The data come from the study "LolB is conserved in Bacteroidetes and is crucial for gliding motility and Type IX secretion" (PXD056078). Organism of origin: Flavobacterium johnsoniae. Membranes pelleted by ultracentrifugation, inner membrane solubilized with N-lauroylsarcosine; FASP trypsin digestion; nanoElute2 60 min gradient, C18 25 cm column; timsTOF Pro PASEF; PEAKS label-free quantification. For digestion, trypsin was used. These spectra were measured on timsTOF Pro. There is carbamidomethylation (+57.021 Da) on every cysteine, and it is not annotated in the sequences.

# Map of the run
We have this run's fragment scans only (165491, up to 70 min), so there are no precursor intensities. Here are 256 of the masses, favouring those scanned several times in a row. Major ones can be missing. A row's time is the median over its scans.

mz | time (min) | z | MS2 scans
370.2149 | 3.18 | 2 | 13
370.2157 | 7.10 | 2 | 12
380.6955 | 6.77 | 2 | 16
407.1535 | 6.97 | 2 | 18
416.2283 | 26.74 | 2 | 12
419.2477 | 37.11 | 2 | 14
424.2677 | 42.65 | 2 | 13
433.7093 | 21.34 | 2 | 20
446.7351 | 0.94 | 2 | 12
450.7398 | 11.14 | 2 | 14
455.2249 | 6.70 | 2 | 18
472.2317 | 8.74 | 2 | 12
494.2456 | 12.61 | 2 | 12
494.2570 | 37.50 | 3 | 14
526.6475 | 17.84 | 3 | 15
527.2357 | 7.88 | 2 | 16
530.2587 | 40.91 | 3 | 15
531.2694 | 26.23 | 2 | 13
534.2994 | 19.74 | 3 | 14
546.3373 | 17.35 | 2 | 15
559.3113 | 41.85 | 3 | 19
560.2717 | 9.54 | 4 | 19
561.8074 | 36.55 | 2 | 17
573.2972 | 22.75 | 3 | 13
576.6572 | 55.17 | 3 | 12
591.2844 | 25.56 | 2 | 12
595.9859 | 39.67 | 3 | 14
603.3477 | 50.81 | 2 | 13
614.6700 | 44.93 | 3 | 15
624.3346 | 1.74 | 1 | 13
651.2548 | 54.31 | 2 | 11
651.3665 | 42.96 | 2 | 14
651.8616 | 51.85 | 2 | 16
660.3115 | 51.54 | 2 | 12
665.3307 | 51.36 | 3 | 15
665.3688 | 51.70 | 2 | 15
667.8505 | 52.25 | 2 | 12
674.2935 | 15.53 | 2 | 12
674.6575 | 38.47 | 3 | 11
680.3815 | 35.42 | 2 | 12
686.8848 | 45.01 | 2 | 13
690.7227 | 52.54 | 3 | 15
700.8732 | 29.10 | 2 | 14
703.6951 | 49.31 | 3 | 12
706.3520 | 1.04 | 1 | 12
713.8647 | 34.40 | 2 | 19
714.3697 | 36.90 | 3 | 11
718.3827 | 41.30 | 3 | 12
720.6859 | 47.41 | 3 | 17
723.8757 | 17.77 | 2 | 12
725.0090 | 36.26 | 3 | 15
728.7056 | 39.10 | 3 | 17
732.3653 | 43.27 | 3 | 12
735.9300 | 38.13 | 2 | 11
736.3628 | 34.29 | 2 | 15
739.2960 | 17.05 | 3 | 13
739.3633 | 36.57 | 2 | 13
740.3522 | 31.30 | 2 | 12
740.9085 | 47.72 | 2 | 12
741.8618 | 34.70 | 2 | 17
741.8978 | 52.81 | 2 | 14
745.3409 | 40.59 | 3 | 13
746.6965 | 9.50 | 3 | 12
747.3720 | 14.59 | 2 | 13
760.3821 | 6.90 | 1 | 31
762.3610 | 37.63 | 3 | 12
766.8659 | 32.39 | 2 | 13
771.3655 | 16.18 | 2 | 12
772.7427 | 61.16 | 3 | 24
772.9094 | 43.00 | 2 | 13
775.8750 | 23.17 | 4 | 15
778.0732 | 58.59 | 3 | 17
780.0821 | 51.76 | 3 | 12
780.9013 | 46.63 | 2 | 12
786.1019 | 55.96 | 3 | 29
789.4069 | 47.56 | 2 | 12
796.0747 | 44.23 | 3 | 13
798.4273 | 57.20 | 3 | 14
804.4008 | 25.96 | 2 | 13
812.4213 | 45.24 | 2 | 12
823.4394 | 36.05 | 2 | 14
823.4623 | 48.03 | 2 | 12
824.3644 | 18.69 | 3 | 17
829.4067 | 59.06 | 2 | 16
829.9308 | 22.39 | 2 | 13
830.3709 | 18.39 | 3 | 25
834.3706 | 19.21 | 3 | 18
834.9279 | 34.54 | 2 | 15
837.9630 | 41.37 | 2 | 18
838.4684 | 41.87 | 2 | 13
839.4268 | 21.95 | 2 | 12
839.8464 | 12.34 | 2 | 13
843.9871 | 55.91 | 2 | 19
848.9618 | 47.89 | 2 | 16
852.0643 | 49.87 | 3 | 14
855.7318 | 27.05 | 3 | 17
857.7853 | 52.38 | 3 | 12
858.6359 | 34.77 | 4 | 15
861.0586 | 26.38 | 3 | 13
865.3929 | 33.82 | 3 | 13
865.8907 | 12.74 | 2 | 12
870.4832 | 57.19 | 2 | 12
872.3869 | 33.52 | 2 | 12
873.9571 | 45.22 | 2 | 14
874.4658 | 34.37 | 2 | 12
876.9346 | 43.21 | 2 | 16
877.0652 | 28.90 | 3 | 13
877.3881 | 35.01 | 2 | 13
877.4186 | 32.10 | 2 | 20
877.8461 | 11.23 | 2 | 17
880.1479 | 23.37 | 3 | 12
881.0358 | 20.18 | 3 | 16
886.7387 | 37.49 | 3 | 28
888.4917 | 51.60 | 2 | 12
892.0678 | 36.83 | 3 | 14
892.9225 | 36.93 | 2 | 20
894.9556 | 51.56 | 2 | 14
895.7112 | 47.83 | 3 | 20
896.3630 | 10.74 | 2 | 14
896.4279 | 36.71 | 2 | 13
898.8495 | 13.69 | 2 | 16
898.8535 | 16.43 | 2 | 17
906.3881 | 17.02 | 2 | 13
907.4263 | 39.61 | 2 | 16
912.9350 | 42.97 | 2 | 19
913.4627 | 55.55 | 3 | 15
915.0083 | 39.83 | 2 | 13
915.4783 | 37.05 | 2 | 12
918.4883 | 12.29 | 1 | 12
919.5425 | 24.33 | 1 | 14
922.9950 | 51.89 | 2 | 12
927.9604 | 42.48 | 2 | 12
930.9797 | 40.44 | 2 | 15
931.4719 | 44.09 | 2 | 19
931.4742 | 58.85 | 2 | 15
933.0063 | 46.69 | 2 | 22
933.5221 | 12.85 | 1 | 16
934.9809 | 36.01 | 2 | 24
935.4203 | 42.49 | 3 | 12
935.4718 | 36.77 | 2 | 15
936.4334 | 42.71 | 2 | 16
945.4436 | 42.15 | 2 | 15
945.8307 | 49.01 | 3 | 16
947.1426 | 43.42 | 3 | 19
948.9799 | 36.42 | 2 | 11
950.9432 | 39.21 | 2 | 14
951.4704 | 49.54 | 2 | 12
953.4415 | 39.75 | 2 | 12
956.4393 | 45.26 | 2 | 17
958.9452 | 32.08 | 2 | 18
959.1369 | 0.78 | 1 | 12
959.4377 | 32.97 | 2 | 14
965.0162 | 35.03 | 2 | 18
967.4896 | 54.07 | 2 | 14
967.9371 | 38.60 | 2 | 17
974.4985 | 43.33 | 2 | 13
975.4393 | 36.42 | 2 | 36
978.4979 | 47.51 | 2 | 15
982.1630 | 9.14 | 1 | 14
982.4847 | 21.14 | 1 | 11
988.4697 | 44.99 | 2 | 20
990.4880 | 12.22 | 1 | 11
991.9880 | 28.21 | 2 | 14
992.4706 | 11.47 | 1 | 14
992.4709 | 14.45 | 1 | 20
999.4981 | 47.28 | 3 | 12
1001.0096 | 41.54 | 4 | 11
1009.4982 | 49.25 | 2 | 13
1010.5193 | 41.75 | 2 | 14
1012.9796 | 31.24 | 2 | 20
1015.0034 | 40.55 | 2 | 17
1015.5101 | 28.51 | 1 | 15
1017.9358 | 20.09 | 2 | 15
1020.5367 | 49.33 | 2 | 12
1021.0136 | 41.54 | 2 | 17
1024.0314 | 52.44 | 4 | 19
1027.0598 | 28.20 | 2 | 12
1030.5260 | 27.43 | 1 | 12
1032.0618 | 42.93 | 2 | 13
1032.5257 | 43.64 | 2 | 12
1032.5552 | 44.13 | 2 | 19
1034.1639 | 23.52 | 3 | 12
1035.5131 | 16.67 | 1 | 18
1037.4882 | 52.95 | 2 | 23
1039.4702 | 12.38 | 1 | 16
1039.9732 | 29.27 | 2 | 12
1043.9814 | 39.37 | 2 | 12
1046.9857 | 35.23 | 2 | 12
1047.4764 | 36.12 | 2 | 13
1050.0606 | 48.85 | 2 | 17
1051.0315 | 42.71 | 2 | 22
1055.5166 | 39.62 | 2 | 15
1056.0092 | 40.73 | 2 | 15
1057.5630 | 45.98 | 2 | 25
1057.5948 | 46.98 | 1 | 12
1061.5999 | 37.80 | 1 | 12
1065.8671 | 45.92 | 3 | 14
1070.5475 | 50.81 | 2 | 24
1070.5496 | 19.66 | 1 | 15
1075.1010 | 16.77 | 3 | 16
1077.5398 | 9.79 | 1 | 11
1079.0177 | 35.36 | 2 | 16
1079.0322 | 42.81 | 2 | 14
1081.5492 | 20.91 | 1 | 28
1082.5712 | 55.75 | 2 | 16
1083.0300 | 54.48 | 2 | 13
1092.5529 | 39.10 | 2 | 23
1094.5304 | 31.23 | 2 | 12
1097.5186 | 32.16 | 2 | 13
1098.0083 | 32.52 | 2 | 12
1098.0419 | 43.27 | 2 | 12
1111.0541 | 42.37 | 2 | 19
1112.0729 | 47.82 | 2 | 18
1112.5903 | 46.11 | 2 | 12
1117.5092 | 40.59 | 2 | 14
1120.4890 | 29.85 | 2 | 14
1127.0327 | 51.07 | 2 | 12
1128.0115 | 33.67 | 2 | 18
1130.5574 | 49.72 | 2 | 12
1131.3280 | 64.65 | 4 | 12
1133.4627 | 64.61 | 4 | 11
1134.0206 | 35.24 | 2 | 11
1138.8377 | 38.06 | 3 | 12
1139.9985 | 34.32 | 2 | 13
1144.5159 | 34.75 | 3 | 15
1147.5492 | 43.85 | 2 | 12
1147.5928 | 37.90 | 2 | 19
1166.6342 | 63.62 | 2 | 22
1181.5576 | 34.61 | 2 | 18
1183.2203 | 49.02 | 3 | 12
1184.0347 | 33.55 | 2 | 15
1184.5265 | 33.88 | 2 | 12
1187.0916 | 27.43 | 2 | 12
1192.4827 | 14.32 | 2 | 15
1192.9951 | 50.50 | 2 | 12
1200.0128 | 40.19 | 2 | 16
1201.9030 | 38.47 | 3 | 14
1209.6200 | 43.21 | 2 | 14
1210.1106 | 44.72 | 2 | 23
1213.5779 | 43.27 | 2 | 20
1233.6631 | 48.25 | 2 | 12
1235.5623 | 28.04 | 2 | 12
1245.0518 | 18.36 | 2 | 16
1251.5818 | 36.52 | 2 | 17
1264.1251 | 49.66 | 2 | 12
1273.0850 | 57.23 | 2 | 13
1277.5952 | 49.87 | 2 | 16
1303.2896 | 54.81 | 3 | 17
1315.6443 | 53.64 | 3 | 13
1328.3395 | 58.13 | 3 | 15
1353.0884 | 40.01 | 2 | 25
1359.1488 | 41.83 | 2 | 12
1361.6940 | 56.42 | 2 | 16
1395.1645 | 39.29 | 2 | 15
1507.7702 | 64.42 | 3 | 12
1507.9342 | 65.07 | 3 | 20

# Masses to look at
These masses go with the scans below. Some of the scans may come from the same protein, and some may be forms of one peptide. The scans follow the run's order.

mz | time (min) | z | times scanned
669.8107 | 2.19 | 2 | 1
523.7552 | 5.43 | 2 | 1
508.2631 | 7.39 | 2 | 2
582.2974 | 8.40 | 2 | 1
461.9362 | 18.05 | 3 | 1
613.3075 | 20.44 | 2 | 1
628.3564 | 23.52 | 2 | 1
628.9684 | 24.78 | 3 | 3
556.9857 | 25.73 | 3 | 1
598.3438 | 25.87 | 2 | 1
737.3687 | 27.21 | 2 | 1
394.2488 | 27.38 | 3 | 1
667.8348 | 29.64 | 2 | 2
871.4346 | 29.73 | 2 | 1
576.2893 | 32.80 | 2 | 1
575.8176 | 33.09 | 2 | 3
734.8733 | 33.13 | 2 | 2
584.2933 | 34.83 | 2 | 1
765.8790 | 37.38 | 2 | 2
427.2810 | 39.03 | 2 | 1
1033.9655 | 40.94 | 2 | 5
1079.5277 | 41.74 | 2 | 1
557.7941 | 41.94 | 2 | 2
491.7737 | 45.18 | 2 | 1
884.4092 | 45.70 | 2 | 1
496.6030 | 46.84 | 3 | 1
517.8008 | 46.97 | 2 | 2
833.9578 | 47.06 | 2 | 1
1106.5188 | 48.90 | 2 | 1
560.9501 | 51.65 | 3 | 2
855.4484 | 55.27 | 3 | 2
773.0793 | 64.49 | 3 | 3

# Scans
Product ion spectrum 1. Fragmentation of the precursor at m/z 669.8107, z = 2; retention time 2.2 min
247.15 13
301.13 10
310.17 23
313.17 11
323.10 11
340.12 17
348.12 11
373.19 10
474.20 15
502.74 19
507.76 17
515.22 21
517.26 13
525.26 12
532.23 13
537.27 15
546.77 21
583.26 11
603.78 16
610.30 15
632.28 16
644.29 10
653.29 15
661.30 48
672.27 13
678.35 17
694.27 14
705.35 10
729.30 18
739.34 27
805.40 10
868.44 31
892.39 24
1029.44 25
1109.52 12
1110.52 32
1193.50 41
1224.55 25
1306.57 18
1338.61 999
Assigned peaks:
310.17 → y2 +YK
610.30 → y4 +YH
739.34 → y5 +E
1109.52 → y8 +QNK
1224.55 → y9 +D
892.39 → b7
1029.44 → b8 +H
515.22 → b8(2+)
546.77 → y8-NH3(2+)
603.78 → y9-H2O(2+)
340.12 → b3-H2O
661.30 → precursor-NH3(2+)
Match: NDQNKEYHYK [confident, 99%]
Source protein: Hypothetical lipoprotein (Fjoh_4978, A5F9Z8)

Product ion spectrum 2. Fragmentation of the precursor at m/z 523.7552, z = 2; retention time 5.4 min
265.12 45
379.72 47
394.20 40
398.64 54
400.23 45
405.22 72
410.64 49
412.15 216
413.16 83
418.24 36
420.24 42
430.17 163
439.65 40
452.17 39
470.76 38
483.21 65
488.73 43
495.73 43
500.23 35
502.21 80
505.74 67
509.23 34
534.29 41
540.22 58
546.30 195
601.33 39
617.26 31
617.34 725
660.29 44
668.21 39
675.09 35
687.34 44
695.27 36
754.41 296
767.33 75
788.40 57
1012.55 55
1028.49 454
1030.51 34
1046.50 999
Assigned peaks:
418.24 → y4
546.30 → y6 +GA
617.34 → y7 +A
754.41 → y8 +H
430.17 → b3 +EYH
400.23 → y4-H2O
540.22 → b5-H2O
265.12 → a2
1046.50 → precursor
Match: EYHAGATAAR [probable, 90%]
Source protein: NAD(P)-binding domain-containing protein (SAMN05444388_102602, A0A1M6WLM5)

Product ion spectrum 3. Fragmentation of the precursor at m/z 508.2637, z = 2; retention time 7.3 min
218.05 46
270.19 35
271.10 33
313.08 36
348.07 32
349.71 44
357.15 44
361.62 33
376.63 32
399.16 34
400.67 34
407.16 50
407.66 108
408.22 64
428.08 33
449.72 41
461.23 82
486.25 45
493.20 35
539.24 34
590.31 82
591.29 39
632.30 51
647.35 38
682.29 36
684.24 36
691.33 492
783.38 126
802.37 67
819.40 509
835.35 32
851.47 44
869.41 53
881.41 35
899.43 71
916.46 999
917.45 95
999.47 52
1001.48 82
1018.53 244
Assigned peaks: none
Match: no confident match

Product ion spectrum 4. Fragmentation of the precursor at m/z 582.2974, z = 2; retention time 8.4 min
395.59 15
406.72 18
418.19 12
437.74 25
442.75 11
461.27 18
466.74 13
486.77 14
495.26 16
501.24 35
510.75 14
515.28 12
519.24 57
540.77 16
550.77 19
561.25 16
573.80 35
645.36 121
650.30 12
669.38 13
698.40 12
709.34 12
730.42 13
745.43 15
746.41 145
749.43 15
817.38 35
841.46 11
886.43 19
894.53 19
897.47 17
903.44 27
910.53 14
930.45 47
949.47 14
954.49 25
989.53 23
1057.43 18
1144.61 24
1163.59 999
Assigned peaks:
461.27 → y4
645.36 → y6 +PS
746.41 → y7 +T
989.53 → y9 +DK
495.26 → y9(2+)
418.19 → b4
519.24 → b5 +T
817.38 → b8 +PSN
930.45 → b9 +I
501.24 → b5-H2O
573.80 → precursor-NH3(2+)
1163.59 → precursor
Match: SSDKTPSNISK [confident, 99%]
Source protein: MG2 domain-containing protein (Fjoh_1434, A5FK07)

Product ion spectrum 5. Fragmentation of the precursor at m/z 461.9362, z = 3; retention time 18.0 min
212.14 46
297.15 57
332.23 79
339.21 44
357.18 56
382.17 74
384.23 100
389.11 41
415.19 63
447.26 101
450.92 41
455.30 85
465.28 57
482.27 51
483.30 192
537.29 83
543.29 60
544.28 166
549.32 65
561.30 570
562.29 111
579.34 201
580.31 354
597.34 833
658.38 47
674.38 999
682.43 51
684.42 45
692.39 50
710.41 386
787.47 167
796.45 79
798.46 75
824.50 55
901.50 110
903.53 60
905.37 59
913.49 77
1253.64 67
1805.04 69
Assigned peaks:
332.23 → y3 +GKK
447.26 → y4 +D
561.30 → y5 +N
674.38 → y6 +L
787.47 → y7 +I
901.50 → y8 +N
549.32 → y10(2+) +PV
384.23 → b4
483.30 → b5 +V
597.34 → b6 +N
710.41 → b7 +I
543.29 → y5-H2O
544.28 → y5-NH3
212.14 → b2-H2O
465.28 → b5-H2O
580.31 → b6-NH3
455.30 → a5
682.43 → a7
415.19 → internal NDGK
Match: KTGPVNILNDGKK [confident, 99%]
Source protein: Hypothetical lipoprotein (Fjoh_4978, A5F9Z8)

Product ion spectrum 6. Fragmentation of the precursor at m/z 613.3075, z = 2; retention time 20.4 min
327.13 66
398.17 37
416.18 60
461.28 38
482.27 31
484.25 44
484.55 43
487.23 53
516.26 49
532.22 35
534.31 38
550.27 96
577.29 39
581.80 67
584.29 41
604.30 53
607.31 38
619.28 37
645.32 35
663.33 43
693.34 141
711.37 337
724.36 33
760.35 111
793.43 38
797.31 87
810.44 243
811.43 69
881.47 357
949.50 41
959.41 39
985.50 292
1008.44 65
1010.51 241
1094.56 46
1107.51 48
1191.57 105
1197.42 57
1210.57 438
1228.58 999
Assigned peaks:
461.28 → y4
711.37 → y6 +SY
810.44 → y7 +V
881.47 → y8 +A
1010.51 → y9 +E
416.18 → b4
607.31 → y5-NH3
327.13 → b3-H2O
398.17 → b4-H2O
604.30 → precursor-H2O(2+)
Match: NTEAVSYINSK [confident, 99%]
Source protein: histidine kinase (Fjoh_4193, A5FC73)

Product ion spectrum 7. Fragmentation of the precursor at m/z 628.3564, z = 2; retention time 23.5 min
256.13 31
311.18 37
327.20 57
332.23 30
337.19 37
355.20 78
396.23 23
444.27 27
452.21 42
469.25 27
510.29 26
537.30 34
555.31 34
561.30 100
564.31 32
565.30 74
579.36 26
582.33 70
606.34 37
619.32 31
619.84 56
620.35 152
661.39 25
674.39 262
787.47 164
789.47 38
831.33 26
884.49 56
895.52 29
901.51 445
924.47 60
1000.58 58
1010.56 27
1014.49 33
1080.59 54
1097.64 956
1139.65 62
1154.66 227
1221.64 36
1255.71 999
Against scan 5, the neutral mass is about 128.09 Da lighter. Recurring here: scan 5's y3, y5, y6, y7 and y8. Shifted by that mass: that scan's b4 to 256.13 (b3 here), b6 to 469.25 (b5 here), b7 to 582.33 (b6 here).
Assigned peaks:
332.23 → y3 +GKK
561.30 → y5 +ND
674.39 → y6 +L
787.47 → y7 +I
901.51 → y8 +N
1000.58 → y9 +V
1097.64 → y10 +P
1154.66 → y11 +G
256.13 → b3 +TGP
355.20 → b4 +V
469.25 → b5 +N
582.33 → b6 +I
924.47 → b9 +LND
555.31 → b11(2+) +GK
884.49 → y8-NH3
1080.59 → y10-NH3
337.19 → b4-H2O
452.21 → b5-NH3
564.31 → b6-H2O
565.30 → b6-NH3
327.20 → a4
619.84 → precursor-NH3(2+)
1255.71 → precursor
Match: TGPVNILNDGKK [confident, 99%]
Source protein: Hypothetical lipoprotein (Fjoh_4978, A5F9Z8)

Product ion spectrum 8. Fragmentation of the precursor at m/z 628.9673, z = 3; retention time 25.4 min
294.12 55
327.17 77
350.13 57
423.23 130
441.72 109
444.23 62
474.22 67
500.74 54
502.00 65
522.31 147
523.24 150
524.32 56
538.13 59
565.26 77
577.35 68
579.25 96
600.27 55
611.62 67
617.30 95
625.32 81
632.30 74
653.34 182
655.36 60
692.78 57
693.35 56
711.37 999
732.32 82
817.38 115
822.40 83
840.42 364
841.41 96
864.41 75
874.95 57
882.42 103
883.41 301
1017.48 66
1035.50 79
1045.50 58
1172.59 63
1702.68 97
Assigned peaks:
711.37 → y7
840.42 → y8 +E
423.23 → b4
522.31 → b5 +V
653.34 → b6 +M
327.17 → b6(2+)
882.42 → b8 +DN
1045.50 → b9 +Y
523.24 → b9(2+)
693.35 → y7-H2O
822.40 → y8-H2O
864.41 → b8-H2O
579.25 → b10-NH3(2+)
732.32 → b13-H2O(2+)
1017.48 → a9
350.13 → internal YEG
Match: VSHVVMDNYEGSYSAVK [probable, 90%]
Source protein: Transcriptional regulator, LacI family (Fjoh_2710, A5FGE3)

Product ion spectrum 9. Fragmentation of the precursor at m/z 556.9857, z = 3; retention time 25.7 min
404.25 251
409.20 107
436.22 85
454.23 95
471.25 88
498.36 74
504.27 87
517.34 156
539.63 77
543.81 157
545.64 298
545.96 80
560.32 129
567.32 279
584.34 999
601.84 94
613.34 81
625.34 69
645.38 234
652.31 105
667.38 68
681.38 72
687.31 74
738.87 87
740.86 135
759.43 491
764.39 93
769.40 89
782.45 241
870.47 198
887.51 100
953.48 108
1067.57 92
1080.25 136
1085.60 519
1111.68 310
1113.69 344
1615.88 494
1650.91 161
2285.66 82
Assigned peaks:
404.25 → y4
517.34 → y5 +I
645.38 → y6 +Q
759.43 → y7 +N
887.51 → y8 +Q
1085.60 → y10 +PT
471.25 → b4
584.34 → b5 +I
681.38 → b6 +P
782.45 → b7 +T
870.47 → y8-NH3
1067.57 → y10-H2O
454.23 → b4-NH3
567.32 → b5-NH3
504.27 → b9-NH3(2+)
Match: KLDNIPTQNQISAVK [confident, 99%]
Source protein: MG2 domain-containing protein (Fjoh_1434, A5FK07)

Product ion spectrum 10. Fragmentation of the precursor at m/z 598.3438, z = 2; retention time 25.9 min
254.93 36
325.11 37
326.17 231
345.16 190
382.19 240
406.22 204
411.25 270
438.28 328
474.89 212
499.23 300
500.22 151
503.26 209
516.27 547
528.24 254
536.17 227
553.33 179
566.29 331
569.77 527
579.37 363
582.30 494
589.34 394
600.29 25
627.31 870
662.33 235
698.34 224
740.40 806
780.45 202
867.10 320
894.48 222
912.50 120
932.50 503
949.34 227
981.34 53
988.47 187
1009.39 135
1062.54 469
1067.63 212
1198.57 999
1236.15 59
Assigned peaks:
528.24 → y4
627.31 → y5 +V
740.40 → y6 +I
1067.63 → y9 +TIL
912.50 → b8
326.17 → b3-NH3
438.28 → b4-H2O
780.45 → b7-NH3
894.48 → b8-H2O
516.27 → b9-H2O(2+)
589.34 → precursor-H2O(2+)
Match: QTILIVEDHK [probable, 90%]
Source protein: histidine kinase (Fjoh_4193, A5FC73)

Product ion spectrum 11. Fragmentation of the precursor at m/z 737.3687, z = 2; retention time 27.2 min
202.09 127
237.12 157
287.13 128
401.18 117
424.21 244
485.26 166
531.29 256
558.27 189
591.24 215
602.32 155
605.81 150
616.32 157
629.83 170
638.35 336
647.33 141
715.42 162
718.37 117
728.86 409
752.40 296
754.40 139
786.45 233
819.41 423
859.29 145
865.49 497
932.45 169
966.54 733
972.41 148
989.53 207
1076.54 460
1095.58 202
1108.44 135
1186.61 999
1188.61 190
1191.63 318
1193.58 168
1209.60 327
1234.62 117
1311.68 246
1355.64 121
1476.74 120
Assigned peaks:
424.21 → y3 +YNK
638.35 → y5 +TL
752.40 → y6 +N
865.49 → y7 +I
966.54 → y8 +T
1095.58 → y9 +E
1209.60 → y10 +N
1191.63 → y10-H2O
647.33 → y11-NH3(2+)
591.24 → b5-H2O
237.12 → a2
728.86 → precursor-NH3(2+)
Match: YTNETINTLYNK [confident, 99%]
Source protein: 3-oxoacyl-ACP synthase (SAMN05444388_101857, A0A1M5HGZ5)

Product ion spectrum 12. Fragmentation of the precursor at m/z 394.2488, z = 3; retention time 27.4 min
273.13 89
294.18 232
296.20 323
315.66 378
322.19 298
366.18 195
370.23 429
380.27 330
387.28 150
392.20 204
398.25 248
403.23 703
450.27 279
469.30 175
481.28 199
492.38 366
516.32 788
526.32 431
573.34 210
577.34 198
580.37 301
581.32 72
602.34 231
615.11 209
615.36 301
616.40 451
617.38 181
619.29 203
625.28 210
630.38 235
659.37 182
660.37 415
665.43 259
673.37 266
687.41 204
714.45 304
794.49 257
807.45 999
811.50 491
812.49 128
Assigned peaks:
403.23 → y3 +IDR
714.45 → y6 +VVL
811.50 → y7 +P
665.43 → b6
Match: LQKPVVLIDR [probable, 90%]
Source protein: Transcriptional regulator, LacI family (Fjoh_2710, A5FGE3)

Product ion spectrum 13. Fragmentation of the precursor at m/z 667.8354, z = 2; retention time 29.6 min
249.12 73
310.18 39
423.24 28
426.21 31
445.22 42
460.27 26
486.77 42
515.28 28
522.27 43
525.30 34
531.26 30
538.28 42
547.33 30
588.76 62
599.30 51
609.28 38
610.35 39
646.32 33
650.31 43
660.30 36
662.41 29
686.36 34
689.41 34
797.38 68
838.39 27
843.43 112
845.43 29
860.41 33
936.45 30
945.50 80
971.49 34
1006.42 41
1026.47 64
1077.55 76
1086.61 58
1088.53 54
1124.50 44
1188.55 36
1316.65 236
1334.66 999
Assigned peaks:
538.28 → y4
843.43 → y7 +GTF
249.12 → b2 +FT
650.31 → b6
797.38 → b7 +F
1188.55 → b10 +LDY
531.26 → b5-H2O
1334.66 → precursor
Match: FTDKGTFLDYK [probable, 90%]
Source protein: Hypothetical lipoprotein (Fjoh_4978, A5F9Z8)

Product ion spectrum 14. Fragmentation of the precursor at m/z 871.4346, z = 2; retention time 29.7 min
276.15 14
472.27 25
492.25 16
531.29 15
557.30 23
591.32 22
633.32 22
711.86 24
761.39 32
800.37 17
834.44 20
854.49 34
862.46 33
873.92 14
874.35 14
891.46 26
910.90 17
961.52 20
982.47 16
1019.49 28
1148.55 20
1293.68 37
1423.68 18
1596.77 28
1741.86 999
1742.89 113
Assigned peaks:
276.15 → y2 +EK
1293.68 → y11
711.86 → y12(2+) +E
761.39 → y13(2+) +V
633.32 → b6
1019.49 → b9 +KEE
1741.86 → precursor
Match: GYVEALKEEGIYNEK [probable, 90%]
Source protein: Transcriptional regulator, LacI family (Fjoh_2710, A5FGE3)

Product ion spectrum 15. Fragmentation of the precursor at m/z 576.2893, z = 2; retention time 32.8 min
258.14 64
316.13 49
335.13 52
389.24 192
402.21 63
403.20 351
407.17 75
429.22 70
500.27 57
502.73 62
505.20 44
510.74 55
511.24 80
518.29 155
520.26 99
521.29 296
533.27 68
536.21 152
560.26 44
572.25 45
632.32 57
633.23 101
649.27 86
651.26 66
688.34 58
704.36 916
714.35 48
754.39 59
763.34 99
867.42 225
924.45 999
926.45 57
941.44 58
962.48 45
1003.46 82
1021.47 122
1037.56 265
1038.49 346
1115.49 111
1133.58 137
Assigned peaks:
389.24 → y3 +IEK
518.29 → y4 +E
704.36 → y5 +W
867.42 → y6 +Y
924.45 → y7 +G
1038.49 → y8 +N
763.34 → b6
258.14 → y2-H2O
500.27 → y4-H2O
1021.47 → y8-NH3
510.74 → y8-H2O(2+)
511.24 → y8-NH3(2+)
316.13 → internal WE
335.13 → internal NGY
407.17 → internal GYW
536.21 → internal GYWE
Match: LNGYWEIEK [confident, 99%]
Source protein: Hypothetical lipoprotein (Fjoh_4978, A5F9Z8)

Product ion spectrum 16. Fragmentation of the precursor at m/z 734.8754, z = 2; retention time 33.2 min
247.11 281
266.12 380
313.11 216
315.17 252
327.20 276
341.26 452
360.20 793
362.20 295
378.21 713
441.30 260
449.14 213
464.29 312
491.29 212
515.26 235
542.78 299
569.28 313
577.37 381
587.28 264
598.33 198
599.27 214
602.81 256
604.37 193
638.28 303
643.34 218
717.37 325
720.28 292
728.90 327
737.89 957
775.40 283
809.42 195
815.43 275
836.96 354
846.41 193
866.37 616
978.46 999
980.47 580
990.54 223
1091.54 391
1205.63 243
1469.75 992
Assigned peaks:
587.28 → y5
978.46 → y8 +LDY
1091.54 → y9 +L
602.81 → y10(2+) +L
491.29 → b4
604.37 → b5 +L
569.28 → y5-H2O
247.11 → b2-H2O
360.20 → b3-H2O
Match: YTLLLDYHSSEK [probable, 90%]
Source protein: Transcriptional regulator, LacI family (Fjoh_2710, A5FGE3)

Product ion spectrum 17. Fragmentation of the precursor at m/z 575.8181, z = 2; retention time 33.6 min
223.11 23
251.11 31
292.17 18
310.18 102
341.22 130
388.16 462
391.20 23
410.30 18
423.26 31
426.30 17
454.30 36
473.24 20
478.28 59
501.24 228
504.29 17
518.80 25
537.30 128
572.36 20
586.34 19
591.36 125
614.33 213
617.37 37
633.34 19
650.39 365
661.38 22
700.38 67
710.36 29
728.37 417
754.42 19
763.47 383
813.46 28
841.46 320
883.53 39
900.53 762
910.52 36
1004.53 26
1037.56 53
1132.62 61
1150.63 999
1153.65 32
Assigned peaks:
310.18 → y2 +YK
423.26 → y3 +L
537.30 → y4 +N
650.39 → y5 +L
501.24 → b4
614.33 → b5 +L
728.37 → b6 +N
841.46 → b7 +L
1004.53 → b8 +Y
292.17 → y2-H2O
710.36 → b6-H2O
700.38 → a6
813.46 → a7
1150.63 → precursor
341.22 → internal LNL
504.29 → internal LNLY
Match: TNRELNLYK [confident, 99%]
Source protein: Transcriptional regulator, XRE family (Fjoh_3106, A5FF97)

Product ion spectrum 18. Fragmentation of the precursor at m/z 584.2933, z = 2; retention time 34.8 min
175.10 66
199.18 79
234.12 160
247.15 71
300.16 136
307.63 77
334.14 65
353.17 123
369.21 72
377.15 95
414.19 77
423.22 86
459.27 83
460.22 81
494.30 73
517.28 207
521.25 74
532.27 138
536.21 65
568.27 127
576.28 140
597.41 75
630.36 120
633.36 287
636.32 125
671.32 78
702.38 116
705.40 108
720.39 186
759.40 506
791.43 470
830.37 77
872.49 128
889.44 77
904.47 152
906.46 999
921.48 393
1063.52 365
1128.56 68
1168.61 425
Assigned peaks:
423.22 → y3 +FEK
633.36 → y5 +PI
720.39 → y6 +S
791.43 → y7 +A
906.46 → y8 +D
377.15 → b3 +NFD
702.38 → y6-H2O
889.44 → y8-NH3
234.12 → a2
334.14 → internal FDA
369.21 → internal ASPI
Match: NFDASPIFEK [confident, 99%]
Source protein: Beta-ketoacyl-ACP synthase II (Fjoh_4313, A5FBV0)

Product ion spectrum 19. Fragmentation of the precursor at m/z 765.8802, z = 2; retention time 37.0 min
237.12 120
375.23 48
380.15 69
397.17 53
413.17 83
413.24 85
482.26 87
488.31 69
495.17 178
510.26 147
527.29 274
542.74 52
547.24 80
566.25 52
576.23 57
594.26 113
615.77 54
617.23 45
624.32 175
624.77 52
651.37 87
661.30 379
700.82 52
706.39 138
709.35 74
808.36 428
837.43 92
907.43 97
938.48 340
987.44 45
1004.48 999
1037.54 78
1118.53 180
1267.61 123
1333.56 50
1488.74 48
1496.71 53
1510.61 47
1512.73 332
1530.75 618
Assigned peaks:
547.24 → y4
661.30 → y5 +N
808.36 → y6 +F
907.43 → y7 +V
1004.48 → y8 +P
1118.53 → y9 +N
709.35 → y12(2+) +GLE
413.24 → b4
527.29 → b5 +N
624.32 → b6 +P
987.44 → y8-NH3
615.77 → y10-NH3(2+)
700.82 → y12-NH3(2+)
510.26 → b5-NH3
706.39 → b7-NH3
Match: LGLENPVFNDEQR [confident, 99%]
Source protein: NAD(P)-binding domain-containing protein (SAMN05444388_102602, A0A1M6WLM5)

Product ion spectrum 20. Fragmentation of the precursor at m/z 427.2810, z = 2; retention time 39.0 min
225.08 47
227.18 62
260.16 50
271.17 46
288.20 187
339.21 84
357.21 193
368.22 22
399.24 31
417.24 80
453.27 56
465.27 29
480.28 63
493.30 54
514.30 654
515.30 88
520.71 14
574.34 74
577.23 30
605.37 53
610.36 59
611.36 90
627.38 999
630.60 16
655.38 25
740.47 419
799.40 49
Assigned peaks:
288.20 → y2 +LR
417.24 → y3 +E
514.30 → y4 +P
627.38 → y5 +L
740.47 → y6 +I
227.18 → b2 +II
399.24 → y3-H2O
610.36 → y5-NH3
Match: IILPELR [probable, 95%]
Source protein: MG2 domain-containing protein (Fjoh_1434, A5FK07)

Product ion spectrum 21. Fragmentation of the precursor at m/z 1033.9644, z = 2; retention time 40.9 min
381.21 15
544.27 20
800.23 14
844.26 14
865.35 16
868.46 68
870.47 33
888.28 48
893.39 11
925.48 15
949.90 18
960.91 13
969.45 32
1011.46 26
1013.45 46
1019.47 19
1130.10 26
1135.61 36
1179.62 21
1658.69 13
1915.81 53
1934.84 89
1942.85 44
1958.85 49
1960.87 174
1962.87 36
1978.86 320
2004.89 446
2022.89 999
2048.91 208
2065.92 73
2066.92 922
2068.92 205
Assigned peaks: none
Match: no peptide assigned

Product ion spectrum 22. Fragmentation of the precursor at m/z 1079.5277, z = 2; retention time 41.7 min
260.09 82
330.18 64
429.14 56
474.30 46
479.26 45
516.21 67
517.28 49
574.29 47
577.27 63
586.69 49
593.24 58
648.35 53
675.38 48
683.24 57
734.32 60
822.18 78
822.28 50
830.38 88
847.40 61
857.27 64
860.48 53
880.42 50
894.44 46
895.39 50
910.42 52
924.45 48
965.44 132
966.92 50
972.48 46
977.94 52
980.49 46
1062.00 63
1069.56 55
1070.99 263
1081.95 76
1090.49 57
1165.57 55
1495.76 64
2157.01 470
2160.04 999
Assigned peaks:
972.48 → y8
1495.76 → y13
516.21 → b5
734.32 → b7 +FA
847.40 → b8 +I
1165.57 → y10-H2O
830.38 → b8-NH3
1070.99 → precursor-NH3(2+)
Match: NSEANFAIQNPGTYTFEVR [probable, 90%]
Source protein: histidine kinase (Fjoh_4193, A5FC73)

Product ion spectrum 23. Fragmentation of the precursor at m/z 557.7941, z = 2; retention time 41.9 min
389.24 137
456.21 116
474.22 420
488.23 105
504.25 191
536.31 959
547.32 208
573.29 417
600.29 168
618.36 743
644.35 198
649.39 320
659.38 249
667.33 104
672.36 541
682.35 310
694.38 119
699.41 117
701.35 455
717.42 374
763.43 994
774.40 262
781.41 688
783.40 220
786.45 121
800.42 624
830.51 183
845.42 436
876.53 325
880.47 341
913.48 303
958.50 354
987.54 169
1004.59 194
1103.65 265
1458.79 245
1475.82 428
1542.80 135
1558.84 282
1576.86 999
Assigned peaks:
694.38 → y6
781.41 → y7 +S
880.47 → y8 +V
Match: SFVSFLSAEK [probable, 90%]
Source protein: histidine kinase (Fjoh_4193, A5FC73)

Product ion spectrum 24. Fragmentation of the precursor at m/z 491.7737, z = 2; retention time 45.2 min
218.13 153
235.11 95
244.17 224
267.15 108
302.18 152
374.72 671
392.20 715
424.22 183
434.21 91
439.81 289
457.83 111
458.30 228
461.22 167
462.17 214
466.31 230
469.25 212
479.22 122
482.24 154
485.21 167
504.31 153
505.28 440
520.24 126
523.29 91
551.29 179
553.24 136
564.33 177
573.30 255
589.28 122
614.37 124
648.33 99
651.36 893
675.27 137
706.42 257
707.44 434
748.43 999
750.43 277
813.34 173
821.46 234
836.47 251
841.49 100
Assigned peaks:
244.17 → y2 +PK
504.31 → y4 +FI
748.43 → y6 +PF
374.72 → y6(2+)
235.11 → b2 +FS
479.22 → b4 +PF
461.22 → b4-H2O
392.20 → internal PFF
505.28 → internal PFFI
Match: FSPFFIPK [likely, 75%]
Source protein: Beta-ketoacyl-ACP synthase II (Fjoh_4313, A5FBV0), if the peptide is right

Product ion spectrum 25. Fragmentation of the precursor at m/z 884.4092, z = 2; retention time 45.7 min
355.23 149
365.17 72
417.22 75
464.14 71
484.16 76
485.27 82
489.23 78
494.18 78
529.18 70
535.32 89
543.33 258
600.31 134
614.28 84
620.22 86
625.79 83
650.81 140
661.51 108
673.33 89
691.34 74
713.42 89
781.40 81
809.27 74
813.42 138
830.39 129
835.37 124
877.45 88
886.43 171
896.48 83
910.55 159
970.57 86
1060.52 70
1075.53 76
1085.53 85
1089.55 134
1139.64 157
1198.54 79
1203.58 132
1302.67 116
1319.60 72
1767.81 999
Assigned peaks:
535.32 → y4
813.42 → y6 +DY
1203.58 → y9 +ENF
1767.81 → precursor
Match: VYGMNENFDYFQIK [possible, 60%]
Source protein: Hypothetical lipoprotein (Fjoh_4978, A5F9Z8), if the peptide is right

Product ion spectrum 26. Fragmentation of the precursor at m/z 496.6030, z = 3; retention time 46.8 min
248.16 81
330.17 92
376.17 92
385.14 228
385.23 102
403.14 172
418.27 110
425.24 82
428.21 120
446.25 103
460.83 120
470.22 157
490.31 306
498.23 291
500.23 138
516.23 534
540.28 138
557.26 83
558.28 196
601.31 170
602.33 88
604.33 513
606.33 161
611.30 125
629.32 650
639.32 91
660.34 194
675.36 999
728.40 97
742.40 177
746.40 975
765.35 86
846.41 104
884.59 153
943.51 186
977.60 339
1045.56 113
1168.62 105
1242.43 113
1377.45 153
Assigned peaks:
248.16 → y2 +TK
418.27 → y4 +GI
604.33 → y6 +DA
675.36 → y7 +A
746.40 → y8 +A
1045.56 → y11 +DAI
330.17 → b3 +SEL
558.28 → b5 +ID
629.32 → b6 +A
742.40 → b7 +I
728.40 → y8-H2O
425.24 → b4-H2O
540.28 → b5-H2O
611.30 → b6-H2O
Match: SELIDAIAADAGITK [confident, 99%]
Source protein: DNA-binding protein HU-beta (SAMN05444388_103121, A0A1M7DUC6)

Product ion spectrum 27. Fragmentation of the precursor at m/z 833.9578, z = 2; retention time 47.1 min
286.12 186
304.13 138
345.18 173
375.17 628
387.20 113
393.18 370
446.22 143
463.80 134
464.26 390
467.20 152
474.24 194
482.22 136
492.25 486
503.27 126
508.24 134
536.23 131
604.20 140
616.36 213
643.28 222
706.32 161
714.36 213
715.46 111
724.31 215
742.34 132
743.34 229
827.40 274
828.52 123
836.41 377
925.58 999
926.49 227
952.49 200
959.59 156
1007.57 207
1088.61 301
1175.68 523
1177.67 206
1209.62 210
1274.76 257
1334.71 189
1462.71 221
Assigned peaks:
616.36 → y5
828.52 → y7 +IV
925.58 → y8 +P
1175.68 → y10 +SY
1274.76 → y11 +V
393.18 → b4
492.25 → b5 +V
742.34 → b7 +SY
952.49 → b9 +PI
304.13 → b3-H2O
375.17 → b4-H2O
474.24 → b5-H2O
345.18 → internal SSAV
Match: FSSAVSYPIVIDLQK [probable, 90%]
Source protein: MG2 domain-containing protein (Fjoh_1434, A5FK07)

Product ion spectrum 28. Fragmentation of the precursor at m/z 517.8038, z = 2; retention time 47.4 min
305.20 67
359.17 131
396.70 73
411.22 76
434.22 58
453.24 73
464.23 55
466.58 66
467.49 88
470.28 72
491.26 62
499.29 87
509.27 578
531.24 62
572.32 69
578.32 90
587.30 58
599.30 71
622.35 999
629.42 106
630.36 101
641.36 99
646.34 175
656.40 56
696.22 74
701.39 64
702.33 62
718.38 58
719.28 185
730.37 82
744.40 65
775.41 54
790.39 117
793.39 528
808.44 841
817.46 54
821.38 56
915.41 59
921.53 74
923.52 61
Assigned peaks:
509.27 → y5
622.35 → y6 +I
808.44 → y7 +W
921.53 → y8 +L
491.26 → y5-H2O
470.28 → internal LWIG
Match: ILWIGTFGK [confident, 98%]
Source protein: histidine kinase (Fjoh_4193, A5FC73)

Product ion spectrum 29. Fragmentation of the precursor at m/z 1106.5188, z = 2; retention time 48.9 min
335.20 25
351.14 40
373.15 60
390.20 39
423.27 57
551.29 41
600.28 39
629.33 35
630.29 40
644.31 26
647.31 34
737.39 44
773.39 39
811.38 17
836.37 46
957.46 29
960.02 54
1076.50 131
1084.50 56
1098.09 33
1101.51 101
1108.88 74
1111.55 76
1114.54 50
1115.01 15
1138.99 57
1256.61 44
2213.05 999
Assigned peaks:
551.29 → y5
1111.55 → y11
647.31 → b6
957.46 → b8 +YF
1101.51 → b10 +GS
630.29 → b6-NH3
Match: LGSNQFYFGSPSGATFFDAAK [possible, 60%]
Source protein: histidine kinase (Fjoh_4193, A5FC73), if the peptide is right

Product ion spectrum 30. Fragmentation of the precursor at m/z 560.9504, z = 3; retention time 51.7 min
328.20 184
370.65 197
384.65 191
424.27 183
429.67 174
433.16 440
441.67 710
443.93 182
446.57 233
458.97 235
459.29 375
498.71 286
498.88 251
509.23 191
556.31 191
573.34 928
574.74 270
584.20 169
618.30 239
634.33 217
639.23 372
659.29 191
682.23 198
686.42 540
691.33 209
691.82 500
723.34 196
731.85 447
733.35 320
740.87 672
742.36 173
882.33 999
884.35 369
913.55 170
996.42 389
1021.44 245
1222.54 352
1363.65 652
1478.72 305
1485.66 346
Assigned peaks: none
Match: unassigned

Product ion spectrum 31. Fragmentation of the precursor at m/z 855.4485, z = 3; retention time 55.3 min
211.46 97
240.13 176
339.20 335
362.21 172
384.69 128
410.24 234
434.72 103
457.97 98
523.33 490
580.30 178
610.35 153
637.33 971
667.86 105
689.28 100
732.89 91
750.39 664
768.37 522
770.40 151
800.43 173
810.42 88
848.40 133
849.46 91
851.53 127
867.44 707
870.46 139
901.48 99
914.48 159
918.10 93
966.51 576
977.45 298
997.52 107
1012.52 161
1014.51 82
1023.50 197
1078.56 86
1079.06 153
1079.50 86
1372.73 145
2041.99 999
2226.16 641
Assigned peaks: none
Match: no reliable match

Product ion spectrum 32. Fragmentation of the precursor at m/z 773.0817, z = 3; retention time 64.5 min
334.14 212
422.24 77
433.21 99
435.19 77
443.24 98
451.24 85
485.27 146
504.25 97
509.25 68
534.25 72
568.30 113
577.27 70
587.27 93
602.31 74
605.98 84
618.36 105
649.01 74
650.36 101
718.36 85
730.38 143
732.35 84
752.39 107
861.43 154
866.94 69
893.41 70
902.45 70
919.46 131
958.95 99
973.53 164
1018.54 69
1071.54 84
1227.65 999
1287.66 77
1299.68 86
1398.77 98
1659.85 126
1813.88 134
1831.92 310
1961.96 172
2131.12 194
Assigned peaks: none
Match: none found
Some peaks fit a peptide that may have been co-isolated: SVGQITAFDVAPAVVMFLGEHK [z=3] - b5 485.27, y6 730.38, y7 861.43, b9 919.46, y11 1227.65, y15 1659.85

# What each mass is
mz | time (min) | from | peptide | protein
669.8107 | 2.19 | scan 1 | NDQNKEYHYK | Hypothetical lipoprotein (A5F9Z8)
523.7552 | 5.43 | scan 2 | EYHAGATAAR | NAD(P)-binding domain-containing protein (A0A1M6WLM5)
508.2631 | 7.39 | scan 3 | no label | -
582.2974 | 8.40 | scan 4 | SSDKTPSNISK | MG2 domain-containing protein (A5FK07)
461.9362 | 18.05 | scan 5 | KTGPVNILNDGKK | Hypothetical lipoprotein (A5F9Z8)
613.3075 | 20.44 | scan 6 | NTEAVSYINSK | histidine kinase (A5FC73)
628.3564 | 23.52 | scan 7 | TGPVNILNDGKK | Hypothetical lipoprotein (A5F9Z8)
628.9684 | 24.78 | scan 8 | VSHVVMDNYEGSYSAVK | Transcriptional regulator, LacI family (A5FGE3)
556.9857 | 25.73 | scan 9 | KLDNIPTQNQISAVK | MG2 domain-containing protein (A5FK07)
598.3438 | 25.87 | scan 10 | QTILIVEDHK | histidine kinase (A5FC73)
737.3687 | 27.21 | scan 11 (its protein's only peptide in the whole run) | YTNETINTLYNK | 3-oxoacyl-ACP synthase (A0A1M5HGZ5) (rests on one peptide)
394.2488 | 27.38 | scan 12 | LQKPVVLIDR | Transcriptional regulator, LacI family (A5FGE3)
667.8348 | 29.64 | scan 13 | FTDKGTFLDYK | Hypothetical lipoprotein (A5F9Z8)
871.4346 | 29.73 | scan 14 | GYVEALKEEGIYNEK | Transcriptional regulator, LacI family (A5FGE3)
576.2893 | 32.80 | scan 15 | LNGYWEIEK | Hypothetical lipoprotein (A5F9Z8)
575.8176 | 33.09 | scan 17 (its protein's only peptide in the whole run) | TNRELNLYK | Transcriptional regulator, XRE family (A5FF97) (rests on one peptide)
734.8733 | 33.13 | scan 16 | YTLLLDYHSSEK | Transcriptional regulator, LacI family (A5FGE3)
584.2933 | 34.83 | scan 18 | NFDASPIFEK | Beta-ketoacyl-ACP synthase II (A5FBV0)
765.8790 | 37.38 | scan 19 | LGLENPVFNDEQR | NAD(P)-binding domain-containing protein (A0A1M6WLM5)
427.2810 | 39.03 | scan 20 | IILPELR | MG2 domain-containing protein (A5FK07)
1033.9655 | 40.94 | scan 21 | no label | -
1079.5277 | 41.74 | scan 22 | NSEANFAIQNPGTYTFEVR | histidine kinase (A5FC73)
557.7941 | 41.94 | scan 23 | SFVSFLSAEK | histidine kinase (A5FC73)
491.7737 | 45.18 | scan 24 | FSPFFIPK (uncertain) | Beta-ketoacyl-ACP synthase II (A5FBV0), if the peptide is right
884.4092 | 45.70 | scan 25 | VYGMNENFDYFQIK (uncertain) | Hypothetical lipoprotein (A5F9Z8), if the peptide is right
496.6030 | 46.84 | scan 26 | SELIDAIAADAGITK | DNA-binding protein HU-beta (A0A1M7DUC6)
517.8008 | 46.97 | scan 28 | ILWIGTFGK | histidine kinase (A5FC73)
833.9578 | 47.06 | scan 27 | FSSAVSYPIVIDLQK | MG2 domain-containing protein (A5FK07)
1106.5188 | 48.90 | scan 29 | LGSNQFYFGSPSGATFFDAAK (uncertain) | histidine kinase (A5FC73), if the peptide is right
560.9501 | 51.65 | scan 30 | no label | -
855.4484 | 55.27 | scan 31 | no label | -
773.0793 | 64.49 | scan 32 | no label | -

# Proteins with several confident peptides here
- Scans 1, 5, 7, 13 and 15: 5 peptides of Hypothetical lipoprotein (Fjoh_4978, A5F9Z8). These scans cover residues 29-37, 90-100 and 122-144 of its 146 residues. Scan 25 may belong here too.
- Scans 2 and 19: 2 peptides of NAD(P)-binding domain-containing protein (SAMN05444388_102602, A0A1M6WLM5). These scans cover residues 125-134 and 171-183 of its 213 residues.
- Scans 4, 9, 20 and 27: 4 peptides of MG2 domain-containing protein (Fjoh_1434, A5FK07). These scans cover residues 55-65, 199-228 and 233-239 of its 575 residues.
- Scans 6, 10, 22, 23 and 28: 5 peptides of histidine kinase (Fjoh_4193, A5FC73). These scans cover residues 287-296, 420-430, 496-504, 780-798 and 1145-1154 of its 1400 residues. Scan 29 may belong here too.
- Scans 8, 12, 14 and 16: 4 peptides of Transcriptional regulator, LacI family (Fjoh_2710, A5FGE3). These scans cover residues 142-151, 158-174 and 202-228 of its 336 residues.